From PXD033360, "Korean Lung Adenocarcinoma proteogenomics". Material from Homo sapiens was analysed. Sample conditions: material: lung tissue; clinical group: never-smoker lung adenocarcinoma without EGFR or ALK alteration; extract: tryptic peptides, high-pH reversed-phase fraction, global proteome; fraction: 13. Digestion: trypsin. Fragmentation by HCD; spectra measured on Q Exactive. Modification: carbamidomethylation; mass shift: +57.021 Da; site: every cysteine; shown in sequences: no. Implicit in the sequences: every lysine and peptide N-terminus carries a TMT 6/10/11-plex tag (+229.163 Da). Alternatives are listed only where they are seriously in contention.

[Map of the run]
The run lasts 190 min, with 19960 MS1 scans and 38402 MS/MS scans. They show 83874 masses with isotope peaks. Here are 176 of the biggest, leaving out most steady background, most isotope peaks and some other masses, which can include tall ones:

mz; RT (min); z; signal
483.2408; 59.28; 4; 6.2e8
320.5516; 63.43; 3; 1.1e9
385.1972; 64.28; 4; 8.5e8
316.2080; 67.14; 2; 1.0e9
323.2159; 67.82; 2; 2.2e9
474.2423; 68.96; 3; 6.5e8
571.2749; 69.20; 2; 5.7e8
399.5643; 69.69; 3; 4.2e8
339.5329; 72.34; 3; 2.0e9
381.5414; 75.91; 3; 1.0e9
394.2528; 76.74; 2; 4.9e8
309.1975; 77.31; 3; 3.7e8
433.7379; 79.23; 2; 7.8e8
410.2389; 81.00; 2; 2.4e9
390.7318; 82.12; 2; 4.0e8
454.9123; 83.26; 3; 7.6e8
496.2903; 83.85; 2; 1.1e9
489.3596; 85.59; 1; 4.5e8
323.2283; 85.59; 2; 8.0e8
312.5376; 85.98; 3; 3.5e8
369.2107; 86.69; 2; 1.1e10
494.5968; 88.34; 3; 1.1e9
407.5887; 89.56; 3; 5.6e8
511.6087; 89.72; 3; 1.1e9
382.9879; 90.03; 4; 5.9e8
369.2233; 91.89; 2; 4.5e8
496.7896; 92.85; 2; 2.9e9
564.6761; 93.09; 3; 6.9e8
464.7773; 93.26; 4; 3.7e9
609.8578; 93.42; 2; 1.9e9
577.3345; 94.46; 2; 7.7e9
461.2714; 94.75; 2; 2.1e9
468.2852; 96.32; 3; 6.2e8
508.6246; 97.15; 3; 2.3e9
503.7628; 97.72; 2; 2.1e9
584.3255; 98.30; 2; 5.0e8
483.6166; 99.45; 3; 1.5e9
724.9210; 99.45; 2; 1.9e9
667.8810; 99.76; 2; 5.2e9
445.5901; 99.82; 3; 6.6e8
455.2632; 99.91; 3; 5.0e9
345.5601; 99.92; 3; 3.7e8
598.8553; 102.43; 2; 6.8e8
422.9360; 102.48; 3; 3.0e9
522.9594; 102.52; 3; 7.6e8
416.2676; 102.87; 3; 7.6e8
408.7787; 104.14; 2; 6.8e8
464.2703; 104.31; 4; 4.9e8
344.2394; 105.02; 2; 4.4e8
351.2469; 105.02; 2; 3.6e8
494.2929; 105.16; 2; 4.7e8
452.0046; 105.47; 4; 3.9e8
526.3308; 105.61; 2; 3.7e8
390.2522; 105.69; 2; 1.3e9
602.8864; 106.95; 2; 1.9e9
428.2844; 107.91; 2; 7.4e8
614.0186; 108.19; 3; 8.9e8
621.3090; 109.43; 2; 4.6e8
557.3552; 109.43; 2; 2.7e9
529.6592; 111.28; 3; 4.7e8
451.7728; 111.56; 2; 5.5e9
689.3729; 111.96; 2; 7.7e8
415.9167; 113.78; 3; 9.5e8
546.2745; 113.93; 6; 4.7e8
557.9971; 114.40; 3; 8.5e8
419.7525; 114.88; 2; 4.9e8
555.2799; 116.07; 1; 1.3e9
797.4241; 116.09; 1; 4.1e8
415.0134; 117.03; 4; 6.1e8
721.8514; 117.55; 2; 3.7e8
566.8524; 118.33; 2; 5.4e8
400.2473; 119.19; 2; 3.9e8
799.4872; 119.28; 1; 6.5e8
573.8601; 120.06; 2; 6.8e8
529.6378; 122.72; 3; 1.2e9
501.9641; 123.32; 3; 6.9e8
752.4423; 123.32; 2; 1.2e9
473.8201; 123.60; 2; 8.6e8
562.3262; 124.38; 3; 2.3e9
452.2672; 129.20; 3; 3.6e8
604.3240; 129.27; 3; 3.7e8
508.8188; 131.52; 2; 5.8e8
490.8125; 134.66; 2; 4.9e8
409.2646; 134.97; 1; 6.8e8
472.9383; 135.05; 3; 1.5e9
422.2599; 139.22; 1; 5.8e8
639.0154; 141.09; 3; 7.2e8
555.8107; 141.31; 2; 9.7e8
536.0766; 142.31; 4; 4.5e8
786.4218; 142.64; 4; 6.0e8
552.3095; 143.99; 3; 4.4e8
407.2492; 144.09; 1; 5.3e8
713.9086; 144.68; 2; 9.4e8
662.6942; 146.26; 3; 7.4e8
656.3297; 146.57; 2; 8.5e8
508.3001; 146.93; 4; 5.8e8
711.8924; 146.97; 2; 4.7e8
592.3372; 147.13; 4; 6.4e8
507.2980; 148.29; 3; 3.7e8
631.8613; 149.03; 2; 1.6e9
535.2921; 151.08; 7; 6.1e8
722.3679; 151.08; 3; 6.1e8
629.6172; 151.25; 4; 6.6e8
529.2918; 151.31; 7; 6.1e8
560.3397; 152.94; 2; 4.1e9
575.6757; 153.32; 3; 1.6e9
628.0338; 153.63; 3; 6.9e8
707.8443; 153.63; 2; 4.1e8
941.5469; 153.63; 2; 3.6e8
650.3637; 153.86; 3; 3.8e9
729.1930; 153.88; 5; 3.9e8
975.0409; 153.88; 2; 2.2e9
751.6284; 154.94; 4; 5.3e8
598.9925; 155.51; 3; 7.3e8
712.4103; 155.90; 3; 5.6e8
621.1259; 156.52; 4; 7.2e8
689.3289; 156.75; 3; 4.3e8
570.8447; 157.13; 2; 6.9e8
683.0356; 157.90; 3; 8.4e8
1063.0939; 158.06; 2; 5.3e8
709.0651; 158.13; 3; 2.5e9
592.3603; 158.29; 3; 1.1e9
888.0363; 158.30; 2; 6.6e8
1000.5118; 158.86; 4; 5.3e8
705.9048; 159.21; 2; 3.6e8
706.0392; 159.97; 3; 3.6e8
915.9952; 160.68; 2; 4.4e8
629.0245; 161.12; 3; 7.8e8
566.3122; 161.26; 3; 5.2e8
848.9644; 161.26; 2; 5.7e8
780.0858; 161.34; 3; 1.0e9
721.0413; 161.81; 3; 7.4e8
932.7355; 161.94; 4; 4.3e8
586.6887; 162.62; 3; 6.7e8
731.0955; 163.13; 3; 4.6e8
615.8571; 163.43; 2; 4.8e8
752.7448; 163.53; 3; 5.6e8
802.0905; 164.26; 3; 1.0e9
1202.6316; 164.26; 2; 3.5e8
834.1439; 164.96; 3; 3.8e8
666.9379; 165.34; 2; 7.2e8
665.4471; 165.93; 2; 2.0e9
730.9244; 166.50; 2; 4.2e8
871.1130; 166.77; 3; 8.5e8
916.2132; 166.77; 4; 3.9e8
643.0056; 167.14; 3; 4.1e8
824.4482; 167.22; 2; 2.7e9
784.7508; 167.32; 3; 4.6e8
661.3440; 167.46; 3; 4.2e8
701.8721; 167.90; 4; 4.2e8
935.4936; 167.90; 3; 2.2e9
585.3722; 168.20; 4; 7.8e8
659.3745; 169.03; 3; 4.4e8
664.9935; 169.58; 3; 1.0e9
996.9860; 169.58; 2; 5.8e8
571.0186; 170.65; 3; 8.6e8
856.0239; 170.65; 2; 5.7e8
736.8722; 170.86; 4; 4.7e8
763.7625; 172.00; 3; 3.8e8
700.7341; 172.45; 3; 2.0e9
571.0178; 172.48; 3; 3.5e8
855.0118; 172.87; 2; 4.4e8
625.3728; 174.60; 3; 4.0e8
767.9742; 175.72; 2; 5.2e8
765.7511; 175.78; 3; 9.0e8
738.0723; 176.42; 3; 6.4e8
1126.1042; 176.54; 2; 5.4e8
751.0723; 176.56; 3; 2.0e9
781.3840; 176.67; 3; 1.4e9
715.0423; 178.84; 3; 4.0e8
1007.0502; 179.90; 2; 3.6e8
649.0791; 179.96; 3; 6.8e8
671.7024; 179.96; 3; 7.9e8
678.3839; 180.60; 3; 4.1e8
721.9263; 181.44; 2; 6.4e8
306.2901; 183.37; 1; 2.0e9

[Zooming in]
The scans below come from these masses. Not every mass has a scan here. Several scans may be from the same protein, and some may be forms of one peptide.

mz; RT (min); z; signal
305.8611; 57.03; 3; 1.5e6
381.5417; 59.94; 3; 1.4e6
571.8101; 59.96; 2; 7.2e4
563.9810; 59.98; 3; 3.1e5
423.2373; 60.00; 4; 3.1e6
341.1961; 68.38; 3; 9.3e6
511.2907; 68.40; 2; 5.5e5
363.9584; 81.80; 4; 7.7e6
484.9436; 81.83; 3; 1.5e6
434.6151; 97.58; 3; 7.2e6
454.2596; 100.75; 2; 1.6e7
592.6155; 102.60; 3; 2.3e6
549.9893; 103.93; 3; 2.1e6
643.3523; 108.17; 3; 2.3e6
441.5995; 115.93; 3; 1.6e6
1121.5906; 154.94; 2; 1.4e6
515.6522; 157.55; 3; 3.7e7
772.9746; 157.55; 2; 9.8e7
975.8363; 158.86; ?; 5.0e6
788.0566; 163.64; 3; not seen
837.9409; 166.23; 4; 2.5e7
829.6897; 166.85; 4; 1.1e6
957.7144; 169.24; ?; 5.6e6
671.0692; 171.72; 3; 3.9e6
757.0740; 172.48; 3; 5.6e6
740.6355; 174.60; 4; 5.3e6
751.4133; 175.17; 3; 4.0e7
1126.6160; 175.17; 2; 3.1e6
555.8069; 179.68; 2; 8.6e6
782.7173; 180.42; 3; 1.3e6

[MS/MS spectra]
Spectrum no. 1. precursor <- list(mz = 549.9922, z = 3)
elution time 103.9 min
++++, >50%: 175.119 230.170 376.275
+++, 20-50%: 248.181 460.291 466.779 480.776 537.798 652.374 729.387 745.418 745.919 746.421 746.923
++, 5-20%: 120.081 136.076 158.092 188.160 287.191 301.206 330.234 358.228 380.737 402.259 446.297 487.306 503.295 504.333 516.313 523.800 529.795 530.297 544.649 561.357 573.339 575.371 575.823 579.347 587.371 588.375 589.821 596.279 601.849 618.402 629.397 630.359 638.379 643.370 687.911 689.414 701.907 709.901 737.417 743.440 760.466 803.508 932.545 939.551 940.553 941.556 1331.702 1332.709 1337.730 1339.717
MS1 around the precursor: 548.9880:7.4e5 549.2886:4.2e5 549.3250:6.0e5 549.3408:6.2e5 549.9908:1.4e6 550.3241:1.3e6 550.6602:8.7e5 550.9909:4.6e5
Marked peaks: 175.12 = y1, 503.30 = y5, 729.39 = y7, 287.19 = b1, 358.23 = b2, 460.29 = b5^2, 573.34 = b7^2, 601.85 = b8^2, 652.37 = b9^2, 701.91 = b10^2, 158.09 = y1-NH3, 643.37 = b9-H2O^2, 330.23 = a2, 120.08 = F immonium, 230.17 = tag ion
Putative peptide: GAFGKPQ[Deamidated]GTVAR, 98%

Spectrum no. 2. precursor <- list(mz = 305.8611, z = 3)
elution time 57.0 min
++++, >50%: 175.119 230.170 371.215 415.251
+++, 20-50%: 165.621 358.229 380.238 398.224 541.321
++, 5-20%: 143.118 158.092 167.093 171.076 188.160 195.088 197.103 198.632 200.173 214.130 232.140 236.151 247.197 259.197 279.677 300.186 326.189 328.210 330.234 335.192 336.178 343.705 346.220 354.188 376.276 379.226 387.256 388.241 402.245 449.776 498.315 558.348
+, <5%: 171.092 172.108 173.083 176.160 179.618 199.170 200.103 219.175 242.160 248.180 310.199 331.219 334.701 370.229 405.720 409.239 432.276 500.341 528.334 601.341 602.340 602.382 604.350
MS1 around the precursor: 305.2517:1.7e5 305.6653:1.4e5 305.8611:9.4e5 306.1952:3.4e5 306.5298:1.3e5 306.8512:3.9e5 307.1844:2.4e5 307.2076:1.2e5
Marked peaks: 175.12 = y1, 232.14 = y2, 388.24 = y3, 558.35 = y5, 279.68 = y5^2, 358.23 = b2, 415.25 = b3, 528.33 = b4, 158.09 = y1-NH3, 214.13 = y2-H2O, 370.23 = y3-H2O, 371.22 = y3-NH3, 541.32 = y5-NH3, 259.20 = a1, 330.23 = a2, 387.26 = a3, 500.34 = a4, 300.19 = precursor-NH3^3, 230.17 = tag ion
Putative peptide: GAGIRGR, 70%

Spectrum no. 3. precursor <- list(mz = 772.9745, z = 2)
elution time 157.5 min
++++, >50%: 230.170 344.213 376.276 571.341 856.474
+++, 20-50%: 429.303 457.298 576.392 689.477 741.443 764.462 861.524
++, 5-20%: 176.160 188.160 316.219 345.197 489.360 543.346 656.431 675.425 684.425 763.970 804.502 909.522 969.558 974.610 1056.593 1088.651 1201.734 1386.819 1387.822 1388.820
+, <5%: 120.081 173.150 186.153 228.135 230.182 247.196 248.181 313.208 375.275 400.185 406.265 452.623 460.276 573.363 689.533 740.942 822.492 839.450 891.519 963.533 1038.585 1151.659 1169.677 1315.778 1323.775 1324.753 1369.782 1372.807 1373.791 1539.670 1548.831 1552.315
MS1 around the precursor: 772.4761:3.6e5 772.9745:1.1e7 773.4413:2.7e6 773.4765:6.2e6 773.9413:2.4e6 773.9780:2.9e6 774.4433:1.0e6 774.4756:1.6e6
Marked peaks: 376.28 = y1, 489.36 = y2, 576.39 = y3, 689.48 = y4, 804.50 = y5, 861.52 = y6, 974.61 = y7, 1088.65 = y8, 1201.73 = y9, 344.21 = b1, 457.30 = b2, 571.34 = b3, 684.43 = b4, 741.44 = b5, 856.47 = b6, 969.56 = b7, 1056.59 = b8, 1169.68 = b9, 839.45 = b6-NH3, 1038.59 = b8-H2O, 1151.66 = b9-H2O, 316.22 = a1, 429.30 = a2, 543.35 = a3, 656.43 = a4, 763.97 = precursor-H2O^2, 764.46 = precursor-NH3^2, 228.14 = internal IN, 400.19 = internal NIGD, 230.17 = tag ion
Putative peptide: NINIGDISIK, 99%

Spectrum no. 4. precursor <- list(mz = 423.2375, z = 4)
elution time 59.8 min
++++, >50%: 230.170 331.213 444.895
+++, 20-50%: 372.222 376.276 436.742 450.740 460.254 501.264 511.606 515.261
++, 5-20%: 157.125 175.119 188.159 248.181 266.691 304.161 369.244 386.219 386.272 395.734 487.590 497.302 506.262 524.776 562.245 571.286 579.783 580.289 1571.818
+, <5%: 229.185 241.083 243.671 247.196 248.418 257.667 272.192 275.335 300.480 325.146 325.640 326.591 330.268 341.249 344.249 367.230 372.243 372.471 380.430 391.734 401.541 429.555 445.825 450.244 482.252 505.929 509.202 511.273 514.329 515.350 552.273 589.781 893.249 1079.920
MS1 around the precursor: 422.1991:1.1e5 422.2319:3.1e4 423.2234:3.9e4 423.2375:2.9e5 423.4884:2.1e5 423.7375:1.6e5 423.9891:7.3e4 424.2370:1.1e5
Marked peaks: 376.28 = y1, 266.69 = y2^2, 331.21 = y3^2, 395.73 = y4^2, 460.25 = y5^2, 524.78 = y6^2, 386.27 = b1, 514.33 = b2, 257.67 = b2^2, 386.22 = b4^2, 450.74 = b5^2, 515.26 = b6^2, 579.78 = b7^2, 515.35 = y2-NH3, 580.29 = y7-NH3^2, 497.30 = b2-NH3, 230.17 = tag ion
Putative peptide: RQQEEEERK, 99%

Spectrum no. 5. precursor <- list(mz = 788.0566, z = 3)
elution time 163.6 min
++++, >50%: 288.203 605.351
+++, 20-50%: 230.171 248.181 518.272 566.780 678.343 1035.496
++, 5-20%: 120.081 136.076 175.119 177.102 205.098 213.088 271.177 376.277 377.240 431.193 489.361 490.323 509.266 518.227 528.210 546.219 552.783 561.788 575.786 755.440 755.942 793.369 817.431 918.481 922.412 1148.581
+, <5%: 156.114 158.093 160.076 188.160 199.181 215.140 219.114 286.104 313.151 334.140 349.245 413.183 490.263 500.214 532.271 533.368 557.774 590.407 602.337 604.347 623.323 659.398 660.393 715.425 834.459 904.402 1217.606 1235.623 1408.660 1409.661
Marked peaks: 175.12 = y1, 288.20 = y2, 490.26 = y4, 678.34 = y6, 793.37 = y7, 922.41 = y8, 1035.50 = y9, 1148.58 = y10, 1235.62 = y11, 377.24 = b1, 490.32 = b2, 605.35 = b3, 817.43 = b5, 158.09 = y1-NH3, 271.18 = y2-NH3, 904.40 = y8-H2O, 1217.61 = y11-H2O, 349.25 = a1, 213.09 = internal DP, 120.08 = F immonium, 136.08 = Y immonium, 230.17 = tag ion
Putative peptide: FLDPDM[Oxidation]YSLLEDSTSDLR, 90%

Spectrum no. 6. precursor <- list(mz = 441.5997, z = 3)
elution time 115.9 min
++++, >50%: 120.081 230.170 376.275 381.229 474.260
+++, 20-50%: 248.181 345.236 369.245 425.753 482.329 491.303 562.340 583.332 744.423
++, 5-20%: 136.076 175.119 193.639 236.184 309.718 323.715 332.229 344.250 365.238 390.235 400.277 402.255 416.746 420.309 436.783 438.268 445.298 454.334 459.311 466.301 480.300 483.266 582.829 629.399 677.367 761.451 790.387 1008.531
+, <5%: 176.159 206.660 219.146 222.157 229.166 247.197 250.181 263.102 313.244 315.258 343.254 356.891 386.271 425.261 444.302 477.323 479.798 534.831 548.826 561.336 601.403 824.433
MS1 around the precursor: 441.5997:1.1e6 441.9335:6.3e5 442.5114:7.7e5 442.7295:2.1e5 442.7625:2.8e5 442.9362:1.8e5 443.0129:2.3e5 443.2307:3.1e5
Marked peaks: 376.28 = y1, 491.30 = y2, 562.34 = y3, 677.37 = y4, 824.43 = y5, 386.27 = b1, 193.64 = b1^2, 250.18 = b2^2, 323.72 = b3^2, 761.45 = b4, 381.23 = b4^2, 416.75 = b5^2, 474.26 = b6^2, 482.33 = b2-NH3, 629.40 = b3-NH3, 744.42 = b4-NH3, 263.10 = internal FD, 120.08 = F immonium, 230.17 = tag ion
Putative peptide: RLFDAN[Deamidated]K, 99%

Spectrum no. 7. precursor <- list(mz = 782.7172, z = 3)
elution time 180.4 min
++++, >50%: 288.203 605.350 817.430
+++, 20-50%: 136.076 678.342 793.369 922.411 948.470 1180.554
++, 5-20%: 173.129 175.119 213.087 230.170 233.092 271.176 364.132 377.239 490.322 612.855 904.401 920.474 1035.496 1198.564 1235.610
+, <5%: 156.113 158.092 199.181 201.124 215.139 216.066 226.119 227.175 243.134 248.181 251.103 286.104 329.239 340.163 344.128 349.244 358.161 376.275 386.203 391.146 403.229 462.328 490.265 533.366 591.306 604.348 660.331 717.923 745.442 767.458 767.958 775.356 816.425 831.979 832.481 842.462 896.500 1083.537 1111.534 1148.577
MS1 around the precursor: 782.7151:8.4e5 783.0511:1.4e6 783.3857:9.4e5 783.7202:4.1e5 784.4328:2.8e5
Against scan 5, this peptide measures about 16.02 Da lighter. Shared peaks include scan 5's y2, y4, y6, y7, y8, y9, y10 and y11.
Marked peaks: 175.12 = y1, 288.20 = y2, 403.23 = y3, 490.27 = y4, 591.31 = y5, 678.34 = y6, 793.37 = y7, 922.41 = y8, 1035.50 = y9, 1148.58 = y10, 1235.61 = y11, 377.24 = b1, 490.32 = b2, 605.35 = b3, 817.43 = b5, 948.47 = b6, 1111.53 = b7, 1198.56 = b8, 158.09 = y1-NH3, 271.18 = y2-NH3, 386.20 = y3-NH3, 660.33 = y6-H2O, 775.36 = y7-H2O, 904.40 = y8-H2O, 1180.55 = b8-H2O, 349.24 = a1, 462.33 = a2, 920.47 = a6, 1083.54 = a7, 173.13 = internal SL-CO, 199.18 = internal LL-CO, 201.12 = internal SL, 213.09 = internal DP, 215.14 = internal LE-CO, 227.18 = internal LL, 233.09 = internal YS-H2O, 243.13 = internal LE, 251.10 = internal YS, 344.13 = internal PDM, 358.16 = internal LED, 391.15 = internal DSTS, 136.08 = Y immonium, 230.17 = tag ion
Putative peptide: FLDPDMYSLLEDSTSDLR, 99%

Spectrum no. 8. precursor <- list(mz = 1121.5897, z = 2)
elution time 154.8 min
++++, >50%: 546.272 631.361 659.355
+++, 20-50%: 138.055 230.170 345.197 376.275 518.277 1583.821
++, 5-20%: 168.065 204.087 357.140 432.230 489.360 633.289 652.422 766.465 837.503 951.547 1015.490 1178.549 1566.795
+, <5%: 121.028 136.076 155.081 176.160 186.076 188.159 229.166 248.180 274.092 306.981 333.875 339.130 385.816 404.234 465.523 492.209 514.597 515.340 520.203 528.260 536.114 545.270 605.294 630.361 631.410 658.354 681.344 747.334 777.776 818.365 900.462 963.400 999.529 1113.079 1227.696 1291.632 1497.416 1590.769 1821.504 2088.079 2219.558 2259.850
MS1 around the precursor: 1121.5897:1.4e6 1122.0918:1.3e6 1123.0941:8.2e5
Marked peaks: 376.28 = y1, 489.36 = y2, 652.42 = y3, 766.47 = y4, 837.50 = y5, 951.55 = y6, 1227.70 = y8, 1583.82 = y12, 345.20 = b1, 432.23 = b2, 546.27 = b3, 659.36 = b4, 900.46 = b7, 1015.49 = b8, 1178.55 = b9, 1291.63 = b10, 1590.77 = b13, 1566.80 = y12-NH3, 528.26 = b3-H2O, 404.23 = a2, 518.28 = a3, 631.36 = a4, 1113.08 = precursor-NH3^2, 155.08 = internal PG, 357.14 = internal PGSD, 520.20 = internal PGSDY, 633.29 = internal PGSDYI, 136.08 = Y immonium, 230.17 = tag ion
Putative peptide: DSNIPGSDYINANYIK, 99%

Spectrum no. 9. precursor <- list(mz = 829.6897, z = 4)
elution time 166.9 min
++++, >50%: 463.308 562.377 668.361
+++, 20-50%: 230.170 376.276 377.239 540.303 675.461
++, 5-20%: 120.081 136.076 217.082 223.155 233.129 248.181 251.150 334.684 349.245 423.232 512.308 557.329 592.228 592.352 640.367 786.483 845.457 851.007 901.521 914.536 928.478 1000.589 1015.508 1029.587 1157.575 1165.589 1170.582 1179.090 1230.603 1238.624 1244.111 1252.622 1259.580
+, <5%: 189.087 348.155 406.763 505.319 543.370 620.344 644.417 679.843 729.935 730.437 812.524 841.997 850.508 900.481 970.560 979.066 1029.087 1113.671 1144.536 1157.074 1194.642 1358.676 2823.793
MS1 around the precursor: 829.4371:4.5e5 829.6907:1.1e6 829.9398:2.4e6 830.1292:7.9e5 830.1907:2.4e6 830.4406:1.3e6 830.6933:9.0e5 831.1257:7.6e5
Marked peaks: 376.28 = y1, 463.31 = y2, 562.38 = y3, 675.46 = y4, 812.52 = y5, 406.76 = y5^2, 729.94 = y10^2, 786.48 = y11^2, 850.51 = y12^2, 914.54 = y13^2, 1029.09 = y15^2, 1194.64 = y18^2, 377.24 = b1, 540.30 = b2, 668.36 = b3, 928.48 = b5, 1015.51 = b6, 1259.58 = b8, 1179.09 = b17^2, 1252.62 = b18^2, 223.16 = y2-H2O^2, 842.00 = y12-NH3^2, 1170.58 = b17-NH3^2, 1244.11 = b18-NH3^2, 349.25 = a1, 512.31 = a2, 640.37 = a3, 900.48 = a5, 189.09 = internal SE-CO, 217.08 = internal SE, 251.15 = internal HL, 348.16 = internal PYS, 592.23 = internal PYSED, 120.08 = F immonium, 136.08 = Y immonium, 230.17 = tag ion, 730.44 = y10^2 iso1, 851.01 = y12^2 iso1, 1029.59 = y15^2 iso1
Putative peptide: FYQPYSEDTQQQIIRETFHLVSK, 99%

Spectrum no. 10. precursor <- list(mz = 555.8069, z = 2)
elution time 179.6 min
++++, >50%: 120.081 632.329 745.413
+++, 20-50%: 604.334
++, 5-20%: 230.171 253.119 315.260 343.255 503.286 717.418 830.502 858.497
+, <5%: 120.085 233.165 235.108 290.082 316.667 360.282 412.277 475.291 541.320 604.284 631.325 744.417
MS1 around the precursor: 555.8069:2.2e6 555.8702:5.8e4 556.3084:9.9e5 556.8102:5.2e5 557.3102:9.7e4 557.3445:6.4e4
Marked peaks: 253.12 = y2, 343.26 = b1, 503.29 = b2, 632.33 = b3, 745.41 = b4, 858.50 = b5, 235.11 = y2-H2O, 315.26 = a1, 475.29 = a2, 604.33 = a3, 717.42 = a4, 830.50 = a5, 290.08 = internal CE, 120.08 = F immonium, 230.17 = tag ion
Putative peptide: ICELLFS, 98%

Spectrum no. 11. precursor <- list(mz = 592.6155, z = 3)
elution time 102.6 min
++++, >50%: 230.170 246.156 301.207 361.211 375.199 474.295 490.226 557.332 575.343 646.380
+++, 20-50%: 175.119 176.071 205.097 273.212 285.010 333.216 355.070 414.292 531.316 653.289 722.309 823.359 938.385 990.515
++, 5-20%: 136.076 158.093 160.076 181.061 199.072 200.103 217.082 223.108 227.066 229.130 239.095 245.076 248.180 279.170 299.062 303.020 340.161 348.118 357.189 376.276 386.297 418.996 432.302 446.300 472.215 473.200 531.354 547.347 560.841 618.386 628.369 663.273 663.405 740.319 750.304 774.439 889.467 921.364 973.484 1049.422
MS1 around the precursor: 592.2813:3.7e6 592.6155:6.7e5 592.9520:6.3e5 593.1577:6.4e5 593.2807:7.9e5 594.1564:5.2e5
Marked peaks: 175.12 = y1, 246.16 = y2, 375.20 = y3, 490.23 = y4, 653.29 = y5, 740.32 = y6, 361.21 = b1, 474.30 = b2, 575.34 = b3, 646.38 = b4, 774.44 = b5, 889.47 = b6, 158.09 = y1-NH3, 229.13 = y2-NH3, 357.19 = y3-H2O, 472.22 = y4-H2O, 473.20 = y4-NH3, 722.31 = y6-H2O, 823.36 = y7-CH4SO, 938.39 = y8-CH4SO, 557.33 = b3-H2O, 628.37 = b4-H2O, 333.22 = a1, 446.30 = a2, 547.35 = a3, 618.39 = a4, 200.10 = internal AQ, 217.08 = internal DE-CO, 227.07 = internal DE-H2O, 245.08 = internal DE, 136.08 = Y immonium, 230.17 = tag ion
Putative peptide: MLTAQDM[Oxidation]SYDEAR, 90%

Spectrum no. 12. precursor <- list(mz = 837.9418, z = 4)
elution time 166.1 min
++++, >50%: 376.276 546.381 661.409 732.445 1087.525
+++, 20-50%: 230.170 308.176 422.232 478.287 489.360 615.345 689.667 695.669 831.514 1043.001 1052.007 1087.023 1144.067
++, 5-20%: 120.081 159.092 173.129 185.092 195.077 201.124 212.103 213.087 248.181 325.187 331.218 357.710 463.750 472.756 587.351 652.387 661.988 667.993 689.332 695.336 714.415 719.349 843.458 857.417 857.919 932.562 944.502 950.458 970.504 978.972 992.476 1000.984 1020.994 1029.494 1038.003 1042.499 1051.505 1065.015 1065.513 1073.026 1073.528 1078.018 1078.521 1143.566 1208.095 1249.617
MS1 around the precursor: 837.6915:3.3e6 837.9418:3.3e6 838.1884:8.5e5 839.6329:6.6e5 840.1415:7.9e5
Marked peaks: 376.28 = y1, 489.36 = y2, 546.38 = y3, 661.41 = y4, 732.45 = y5, 831.51 = y6, 932.56 = y7, 587.35 = y9^2, 331.22 = b1, 478.29 = b2, 615.35 = b3, 308.18 = b3^2, 714.42 = b4, 357.71 = b4^2, 843.46 = b5, 422.23 = b5^2, 944.50 = b6, 472.76 = b6^2, 857.42 = b12^2, 950.46 = b13^2, 1000.98 = b14^2, 1051.51 = b15^2, 1087.02 = b16^2, 1143.57 = b17^2, 463.75 = b6-H2O^2, 992.48 = b14-NH3^2, 1042.50 = b15-H2O^2, 1043.00 = b15-NH3^2, 1078.02 = b16-H2O^2, 1078.52 = b16-NH3^2, 1249.62 = b19-NH3^2, 173.13 = internal TV-CO, 201.12 = internal TV, 120.08 = F immonium, 159.09 = W immonium, 230.17 = tag ion, 857.92 = b12^2 iso1, 1052.01 = b15^2 iso1, 1087.53 = b16^2 iso1, 1144.07 = b17^2 iso1
Putative peptide: TFHVETPEEREEWTTAIQTVADGLK picked at isotope +3, 98%

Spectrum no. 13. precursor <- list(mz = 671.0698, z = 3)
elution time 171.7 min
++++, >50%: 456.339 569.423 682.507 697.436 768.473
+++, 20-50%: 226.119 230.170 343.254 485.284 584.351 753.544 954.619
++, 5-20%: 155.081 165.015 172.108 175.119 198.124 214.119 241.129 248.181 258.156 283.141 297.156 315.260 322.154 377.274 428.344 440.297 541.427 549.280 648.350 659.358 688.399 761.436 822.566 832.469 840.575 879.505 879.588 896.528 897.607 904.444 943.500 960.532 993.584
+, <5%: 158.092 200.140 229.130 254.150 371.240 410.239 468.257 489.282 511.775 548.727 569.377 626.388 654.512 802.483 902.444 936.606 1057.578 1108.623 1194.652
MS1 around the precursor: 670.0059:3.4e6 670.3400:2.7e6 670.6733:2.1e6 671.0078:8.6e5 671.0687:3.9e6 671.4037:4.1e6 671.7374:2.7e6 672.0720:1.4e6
Marked peaks: 175.12 = y1, 322.15 = y2, 549.28 = y4, 648.35 = y5, 761.44 = y6, 832.47 = y7, 960.53 = y8, 1057.58 = y9, 343.25 = b1, 456.34 = b2, 569.42 = b3, 682.51 = b4, 753.54 = b5, 840.58 = b6, 954.62 = b8, 158.09 = y1-NH3, 258.16 = y2-CH4SO, 371.24 = y3-CH4SO, 485.28 = y4-CH4SO, 584.35 = y5-CH4SO, 697.44 = y6-CH4SO, 768.47 = y7-CH4SO, 896.53 = y8-CH4SO, 943.50 = y8-NH3, 993.58 = y9-CH4SO, 1194.65 = y12-CH4SO, 822.57 = b6-H2O, 879.59 = b7-H2O, 936.61 = b8-H2O, 315.26 = a1, 428.34 = a2, 541.43 = a3, 654.51 = a4, 155.08 = internal GP, 198.12 = internal PQ-CO, 214.12 = internal VN, 226.12 = internal PQ, 283.14 = internal GPQ, 297.16 = internal PQA, 410.24 = internal PQAL, 230.17 = tag ion
Putative peptide: LIILASGGPQALVNIM[Oxidation]R, 99%

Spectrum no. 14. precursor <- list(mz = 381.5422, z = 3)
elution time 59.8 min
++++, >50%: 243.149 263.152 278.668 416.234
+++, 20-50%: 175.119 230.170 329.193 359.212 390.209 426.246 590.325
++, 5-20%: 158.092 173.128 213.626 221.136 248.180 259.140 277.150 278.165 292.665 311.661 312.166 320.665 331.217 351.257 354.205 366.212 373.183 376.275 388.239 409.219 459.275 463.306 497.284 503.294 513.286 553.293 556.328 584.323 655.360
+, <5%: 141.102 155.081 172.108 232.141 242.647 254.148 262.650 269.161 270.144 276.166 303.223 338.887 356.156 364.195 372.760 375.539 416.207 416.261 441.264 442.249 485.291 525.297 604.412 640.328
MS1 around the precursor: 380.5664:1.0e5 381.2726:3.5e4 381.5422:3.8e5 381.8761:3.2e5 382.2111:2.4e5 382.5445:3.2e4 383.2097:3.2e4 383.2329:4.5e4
Marked peaks: 175.12 = y1, 276.17 = y2, 390.21 = y3, 503.29 = y4, 590.33 = y5, 364.20 = y6^2, 359.21 = b1, 416.23 = b2, 553.29 = b3, 277.15 = b3^2, 640.33 = b4, 320.67 = b4^2, 158.09 = y1-NH3, 259.14 = y2-NH3, 373.18 = y3-NH3, 311.66 = b4-H2O^2, 331.22 = a1, 388.24 = a2, 525.30 = a3, 375.54 = precursor-H2O^3, 230.17 = tag ion
Putative peptide: EGHSINTR, 99%

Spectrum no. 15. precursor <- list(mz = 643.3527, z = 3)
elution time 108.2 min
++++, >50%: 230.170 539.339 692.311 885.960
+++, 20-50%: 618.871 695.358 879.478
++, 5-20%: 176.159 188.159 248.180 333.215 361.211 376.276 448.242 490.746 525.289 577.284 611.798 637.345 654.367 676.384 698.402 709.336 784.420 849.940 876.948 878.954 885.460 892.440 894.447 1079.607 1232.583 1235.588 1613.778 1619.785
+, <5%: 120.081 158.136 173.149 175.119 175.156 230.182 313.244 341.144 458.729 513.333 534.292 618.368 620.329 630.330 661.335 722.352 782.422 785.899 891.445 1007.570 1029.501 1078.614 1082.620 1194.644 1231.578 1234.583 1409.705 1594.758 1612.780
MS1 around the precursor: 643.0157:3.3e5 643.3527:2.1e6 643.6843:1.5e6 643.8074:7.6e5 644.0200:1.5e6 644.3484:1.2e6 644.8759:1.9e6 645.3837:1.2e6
Marked peaks: 376.28 = y1, 539.34 = y2, 654.37 = y3, 782.42 = y4, 879.48 = y5, 618.87 = y6^2, 676.38 = y7^2, 784.42 = y9^2, 361.21 = b1, 448.24 = b2, 577.28 = b3, 692.31 = b4, 525.29 = b5^2, 695.36 = b8^2, 333.22 = a1, 637.35 = precursor-H2O^3, 341.14 = internal PQD, 698.40 = internal DKPQ, 230.17 = tag ion
Putative peptide: MSEDKPQDYK, 99%

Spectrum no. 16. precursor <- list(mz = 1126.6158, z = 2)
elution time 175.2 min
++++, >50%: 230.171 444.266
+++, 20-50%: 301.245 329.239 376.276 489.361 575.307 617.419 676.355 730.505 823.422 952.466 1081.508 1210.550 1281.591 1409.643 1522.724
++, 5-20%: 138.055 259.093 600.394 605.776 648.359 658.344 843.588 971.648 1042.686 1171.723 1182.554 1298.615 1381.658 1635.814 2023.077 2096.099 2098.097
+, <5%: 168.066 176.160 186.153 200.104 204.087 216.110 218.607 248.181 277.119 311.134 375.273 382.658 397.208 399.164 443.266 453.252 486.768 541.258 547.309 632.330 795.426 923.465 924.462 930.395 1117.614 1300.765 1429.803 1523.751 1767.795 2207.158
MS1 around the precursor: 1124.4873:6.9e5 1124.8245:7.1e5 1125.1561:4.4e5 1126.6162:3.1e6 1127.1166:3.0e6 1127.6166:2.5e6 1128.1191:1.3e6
Marked peaks: 376.28 = y1, 489.36 = y2, 617.42 = y3, 730.51 = y4, 843.59 = y5, 971.65 = y6, 1042.69 = y7, 1171.72 = y8, 1300.77 = y9, 1429.80 = y10, 329.24 = b1, 444.27 = b2, 575.31 = b3, 676.36 = b4, 823.42 = b5, 952.47 = b6, 1081.51 = b7, 1210.55 = b8, 1281.59 = b9, 1409.64 = b10, 1522.72 = b11, 1635.81 = b12, 600.39 = y3-NH3, 658.34 = b4-H2O, 301.25 = a1, 547.31 = a3, 648.36 = a4, 795.43 = a5, 1182.55 = a8, 1381.66 = a10, 1117.61 = precursor-H2O^2, 200.10 = internal AQ, 259.09 = internal EE, 277.12 = internal FE, 230.17 = tag ion
Putative peptide: VDMTFEEEAQLLQLK, 99%

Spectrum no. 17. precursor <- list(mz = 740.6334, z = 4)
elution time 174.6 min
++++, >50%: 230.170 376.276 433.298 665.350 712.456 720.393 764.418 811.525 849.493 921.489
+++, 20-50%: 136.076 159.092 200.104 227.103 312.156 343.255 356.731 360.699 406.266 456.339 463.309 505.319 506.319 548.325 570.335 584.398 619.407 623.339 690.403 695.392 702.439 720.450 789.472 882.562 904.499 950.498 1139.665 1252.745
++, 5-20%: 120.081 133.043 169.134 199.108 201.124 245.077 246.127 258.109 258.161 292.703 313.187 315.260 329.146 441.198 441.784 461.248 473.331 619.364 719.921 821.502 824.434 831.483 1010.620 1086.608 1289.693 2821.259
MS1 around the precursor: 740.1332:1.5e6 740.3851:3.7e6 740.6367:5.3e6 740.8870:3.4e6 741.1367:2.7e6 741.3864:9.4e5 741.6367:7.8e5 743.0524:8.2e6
Marked peaks: 376.28 = y1, 463.31 = y2, 623.34 = y3, 720.39 = y4, 360.70 = y4^2, 343.26 = b1, 619.36 = b3, 690.40 = b4, 789.47 = b5, 904.50 = b6, 1086.61 = b8-H2O, 315.26 = a1, 120.08 = F immonium, 133.04 = C(cam) immonium, 230.17 = tag ion
Putative peptide: LFEAVDLSIDESSLTGETTPCSK picked at isotope +2, 90%

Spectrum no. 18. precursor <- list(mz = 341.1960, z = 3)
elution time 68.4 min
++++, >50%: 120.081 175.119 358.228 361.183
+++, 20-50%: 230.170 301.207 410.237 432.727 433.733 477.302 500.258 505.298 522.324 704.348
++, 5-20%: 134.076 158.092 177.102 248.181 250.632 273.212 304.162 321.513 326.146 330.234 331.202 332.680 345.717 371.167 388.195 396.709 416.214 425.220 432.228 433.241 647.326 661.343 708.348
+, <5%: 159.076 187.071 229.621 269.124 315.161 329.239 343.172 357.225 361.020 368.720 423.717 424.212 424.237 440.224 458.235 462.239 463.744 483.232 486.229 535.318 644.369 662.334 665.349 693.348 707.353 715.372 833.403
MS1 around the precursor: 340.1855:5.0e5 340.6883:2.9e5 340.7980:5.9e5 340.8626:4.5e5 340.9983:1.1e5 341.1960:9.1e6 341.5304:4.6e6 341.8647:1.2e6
Marked peaks: 175.12 = y1, 304.16 = y2, 361.18 = y3, 332.68 = y5^2, 301.21 = b1, 358.23 = b2, 505.30 = b3, 331.20 = b4^2, 424.24 = b6^2, 158.09 = y1-NH3, 343.17 = y3-H2O, 500.26 = y4-NH3, 250.63 = y4-NH3^2, 647.33 = y5-NH3, 704.35 = y6-NH3, 644.37 = b4-NH3, 273.21 = a1, 330.23 = a2, 477.30 = a3, 159.08 = internal GE-CO, 187.07 = internal GE, 120.08 = F immonium, 230.17 = tag ion
Putative peptide: AGFRGER, 90%

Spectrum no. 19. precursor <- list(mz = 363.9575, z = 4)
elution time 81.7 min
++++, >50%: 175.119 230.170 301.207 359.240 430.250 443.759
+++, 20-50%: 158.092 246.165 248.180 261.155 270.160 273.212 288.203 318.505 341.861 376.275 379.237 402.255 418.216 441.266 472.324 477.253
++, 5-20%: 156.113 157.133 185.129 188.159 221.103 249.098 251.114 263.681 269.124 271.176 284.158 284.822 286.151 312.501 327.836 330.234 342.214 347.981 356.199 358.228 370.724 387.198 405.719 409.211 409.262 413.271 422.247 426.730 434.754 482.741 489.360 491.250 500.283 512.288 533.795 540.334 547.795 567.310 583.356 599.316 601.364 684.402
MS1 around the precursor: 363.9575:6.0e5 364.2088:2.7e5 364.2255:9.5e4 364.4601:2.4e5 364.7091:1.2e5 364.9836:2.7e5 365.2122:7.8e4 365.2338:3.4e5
Marked peaks: 175.12 = y1, 288.20 = y2, 359.24 = y3, 472.32 = y4, 601.36 = y5, 379.24 = y6^2, 443.76 = y7^2, 512.29 = y8^2, 341.86 = y8^3, 301.21 = b1, 430.25 = b2, 567.31 = b3, 284.16 = b3^2, 426.73 = b5^2, 284.82 = b5^3, 491.25 = b6^2, 327.84 = b6^3, 547.80 = b7^2, 158.09 = y1-NH3, 271.18 = y2-NH3, 342.21 = y3-NH3, 583.36 = y5-H2O, 370.72 = y6-NH3^2, 434.75 = y7-H2O^2, 418.22 = b5-NH3^2, 482.74 = b6-NH3^2, 273.21 = a1, 402.26 = a2, 157.13 = internal LA-CO, 185.13 = internal LA, 286.15 = internal ER, 230.17 = tag ion
Putative peptide: AEHERELALR, 99%

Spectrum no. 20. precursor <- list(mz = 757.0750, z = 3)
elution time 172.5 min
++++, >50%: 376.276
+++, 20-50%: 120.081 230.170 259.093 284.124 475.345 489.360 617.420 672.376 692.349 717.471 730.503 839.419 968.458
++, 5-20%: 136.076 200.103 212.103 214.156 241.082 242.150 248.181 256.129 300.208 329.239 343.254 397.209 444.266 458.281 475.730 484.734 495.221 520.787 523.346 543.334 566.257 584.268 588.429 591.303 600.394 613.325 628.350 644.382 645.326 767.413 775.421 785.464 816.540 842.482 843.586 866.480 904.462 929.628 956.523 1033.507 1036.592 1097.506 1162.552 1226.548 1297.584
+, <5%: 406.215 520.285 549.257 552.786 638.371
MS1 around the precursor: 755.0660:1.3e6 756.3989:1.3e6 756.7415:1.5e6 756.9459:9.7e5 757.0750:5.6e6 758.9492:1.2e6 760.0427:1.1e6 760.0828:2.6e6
Marked peaks: 376.28 = y1, 489.36 = y2, 617.42 = y3, 730.50 = y4, 843.59 = y5, 329.24 = b1, 444.27 = b2, 591.30 = b3, 692.35 = b4, 839.42 = b5, 968.46 = b6, 1097.51 = b7, 1226.55 = b8, 1297.58 = b9, 600.39 = y3-NH3, 628.35 = b4-CH4SO, 775.42 = b5-CH4SO, 904.46 = b6-CH4SO, 1033.51 = b7-CH4SO, 1162.55 = b8-CH4SO, 200.10 = internal AQ, 214.16 = internal QL-CO, 241.08 = internal EE-H2O, 242.15 = internal QL, 259.09 = internal EE, 120.08 = F immonium, 230.17 = tag ion
Putative peptide: VDM[Oxidation]TFEEEAQLLQLK picked at isotope +1, 75%; or VDM[Oxidation]TFEEEAQ[Deamidated]LLQLK, 15%
The 1 Da shift has two readings: isotope or deamidation.

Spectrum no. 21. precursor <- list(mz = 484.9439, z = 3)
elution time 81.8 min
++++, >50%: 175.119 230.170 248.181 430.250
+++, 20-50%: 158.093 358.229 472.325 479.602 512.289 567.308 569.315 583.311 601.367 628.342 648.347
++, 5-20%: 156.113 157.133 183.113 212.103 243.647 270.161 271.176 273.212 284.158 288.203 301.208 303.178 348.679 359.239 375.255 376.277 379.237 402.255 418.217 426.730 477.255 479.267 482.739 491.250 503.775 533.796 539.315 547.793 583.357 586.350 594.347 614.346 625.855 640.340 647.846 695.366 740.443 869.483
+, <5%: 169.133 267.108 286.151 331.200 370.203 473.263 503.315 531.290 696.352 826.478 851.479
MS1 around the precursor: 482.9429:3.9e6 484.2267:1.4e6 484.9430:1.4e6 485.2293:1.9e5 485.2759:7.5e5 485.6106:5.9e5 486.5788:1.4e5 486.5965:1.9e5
The same neutral mass as scan 19, at another charge and at about the same time. The peaks in common include that scan's b7^2, y1, y2, y3, y4, y5, y6^2 and y8^2.
Marked peaks: 175.12 = y1, 288.20 = y2, 359.24 = y3, 472.33 = y4, 601.37 = y5, 379.24 = y6^2, 512.29 = y8^2, 301.21 = b1, 430.25 = b2, 567.31 = b3, 284.16 = b3^2, 696.35 = b4, 348.68 = b4^2, 426.73 = b5^2, 491.25 = b6^2, 547.79 = b7^2, 583.31 = b8^2, 158.09 = y1-NH3, 271.18 = y2-NH3, 583.36 = y5-H2O, 740.44 = y6-NH3, 869.48 = y7-NH3, 503.78 = y8-NH3^2, 418.22 = b5-NH3^2, 482.74 = b6-NH3^2, 273.21 = a1, 402.26 = a2, 539.32 = a3, 479.27 = precursor-NH3^3, 267.11 = internal EH, 286.15 = internal ER, 230.17 = tag ion
Putative peptide: AEHERELALR, 99%

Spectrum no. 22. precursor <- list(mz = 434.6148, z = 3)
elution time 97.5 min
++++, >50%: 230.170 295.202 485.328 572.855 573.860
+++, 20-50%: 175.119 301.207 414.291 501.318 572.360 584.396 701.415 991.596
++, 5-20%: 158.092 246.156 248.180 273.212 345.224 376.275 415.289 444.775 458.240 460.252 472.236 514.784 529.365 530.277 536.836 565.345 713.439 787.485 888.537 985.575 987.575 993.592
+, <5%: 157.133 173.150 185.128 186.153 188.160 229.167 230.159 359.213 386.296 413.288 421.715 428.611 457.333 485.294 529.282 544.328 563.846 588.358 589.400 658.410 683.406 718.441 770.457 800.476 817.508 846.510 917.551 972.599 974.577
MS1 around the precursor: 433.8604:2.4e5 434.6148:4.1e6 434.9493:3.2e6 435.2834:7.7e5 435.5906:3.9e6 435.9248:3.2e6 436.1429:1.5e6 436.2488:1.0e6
Marked peaks: 175.12 = y1, 589.40 = y3, 295.20 = y3^2, 718.44 = y4, 817.51 = y5, 888.54 = y6, 444.78 = y6^2, 501.32 = y7^2, 301.21 = b1, 414.29 = b2, 485.33 = b3, 584.40 = b4, 713.44 = b5, 770.46 = b6, 158.09 = y1-NH3, 701.42 = y4-NH3, 800.48 = y5-NH3, 273.21 = a1, 386.30 = a2, 457.33 = a3, 428.61 = precursor-H2O^3, 157.13 = internal LA-CO, 185.13 = internal LA, 415.29 = internal GK, 544.33 = internal EGK, 230.17 = tag ion
Putative peptide: ALAVEGKR, 99%

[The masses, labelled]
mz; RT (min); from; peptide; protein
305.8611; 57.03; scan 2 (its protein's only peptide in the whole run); GAGIRGR (uncertain); TMEM105, if the peptide is right (rests on one peptide)
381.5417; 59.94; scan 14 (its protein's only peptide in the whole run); EGHSINTR; ATXN2 (rests on one peptide)
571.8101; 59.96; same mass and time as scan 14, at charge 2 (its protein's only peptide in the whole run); EGHSINTR; ATXN2 (rests on one peptide)
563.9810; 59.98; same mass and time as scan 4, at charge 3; RQQEEEERK; SPTBN1
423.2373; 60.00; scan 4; RQQEEEERK; SPTBN1
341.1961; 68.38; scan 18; AGFRGER; MEGF6
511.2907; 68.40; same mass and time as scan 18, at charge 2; AGFRGER; MEGF6
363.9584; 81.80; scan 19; AEHERELALR; SPTBN1 (or a close relative)
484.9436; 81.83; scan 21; AEHERELALR; SPTBN1 (or a close relative)
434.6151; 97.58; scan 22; ALAVEGKR; SPTBN1 (or a close relative)
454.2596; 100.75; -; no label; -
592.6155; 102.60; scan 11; MLTAQDM[Oxidation]SYDEAR; SPTBN1
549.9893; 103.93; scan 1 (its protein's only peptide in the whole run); GAFGKPQ[Deamidated]GTVAR; RPL10L (or a close relative) (rests on one peptide)
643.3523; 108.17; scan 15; MSEDKPQDYK; CTNNB1
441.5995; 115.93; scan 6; RLFDAN[Deamidated]K; SPTBN1 (or a close relative)
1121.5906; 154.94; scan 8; DSNIPGSDYINANYIK; PTPN6
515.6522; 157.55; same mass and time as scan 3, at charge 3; NINIGDISIK; AP3S1
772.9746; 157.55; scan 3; NINIGDISIK; AP3S1
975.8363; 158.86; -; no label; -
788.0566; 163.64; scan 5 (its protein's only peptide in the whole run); FLDPDM[Oxidation]YSLLEDSTSDLR; GPN3 (rests on one peptide)
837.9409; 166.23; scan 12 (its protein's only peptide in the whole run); TFHVETPEEREEWTTAIQTVADGLK picked at isotope +3; AKT1 (rests on one peptide)
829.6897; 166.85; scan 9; FYQPYSEDTQQQIIRETFHLVSK; AP3S1
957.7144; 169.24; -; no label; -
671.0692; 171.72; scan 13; LIILASGGPQALVNIM[Oxidation]R; CTNNB1
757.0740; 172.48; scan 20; VDM[Oxidation]TFEEEAQLLQLK picked at isotope +1 (uncertain); FKBP8
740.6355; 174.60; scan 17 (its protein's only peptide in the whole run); LFEAVDLSIDESSLTGETTPCSK picked at isotope +2; ATP2C1 (rests on one peptide)
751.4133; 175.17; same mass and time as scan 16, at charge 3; VDMTFEEEAQLLQLK; FKBP8
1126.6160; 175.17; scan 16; VDMTFEEEAQLLQLK; FKBP8
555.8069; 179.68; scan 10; ICELLFS; PMM2
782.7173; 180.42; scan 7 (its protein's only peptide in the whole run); FLDPDMYSLLEDSTSDLR; GPN3 (rests on one peptide)

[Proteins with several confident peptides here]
- Scans 3 and 9: 2 peptides of AP-3 complex subunit sigma-1 (AP3S1, Q92572). These scans cover residues 19-41 and 176-185 of its 193 residues.
- Scans 4, 6, 11, 19, 21 and 22: 5 peptides of Spectrin beta chain, non-erythrocytic 1 (SPTBN1, Q01082). These scans cover residues 282-289, 402-411, 1295-1307, 1375-1381 and 2089-2097 of its 2364 residues. 3 of the peptides could also come from a close relative.
- Scans 13 and 15: 2 peptides of Catenin beta-1 (CTNNB1, P35222). These scans cover residues 313-329 and 662-671 of its 781 residues.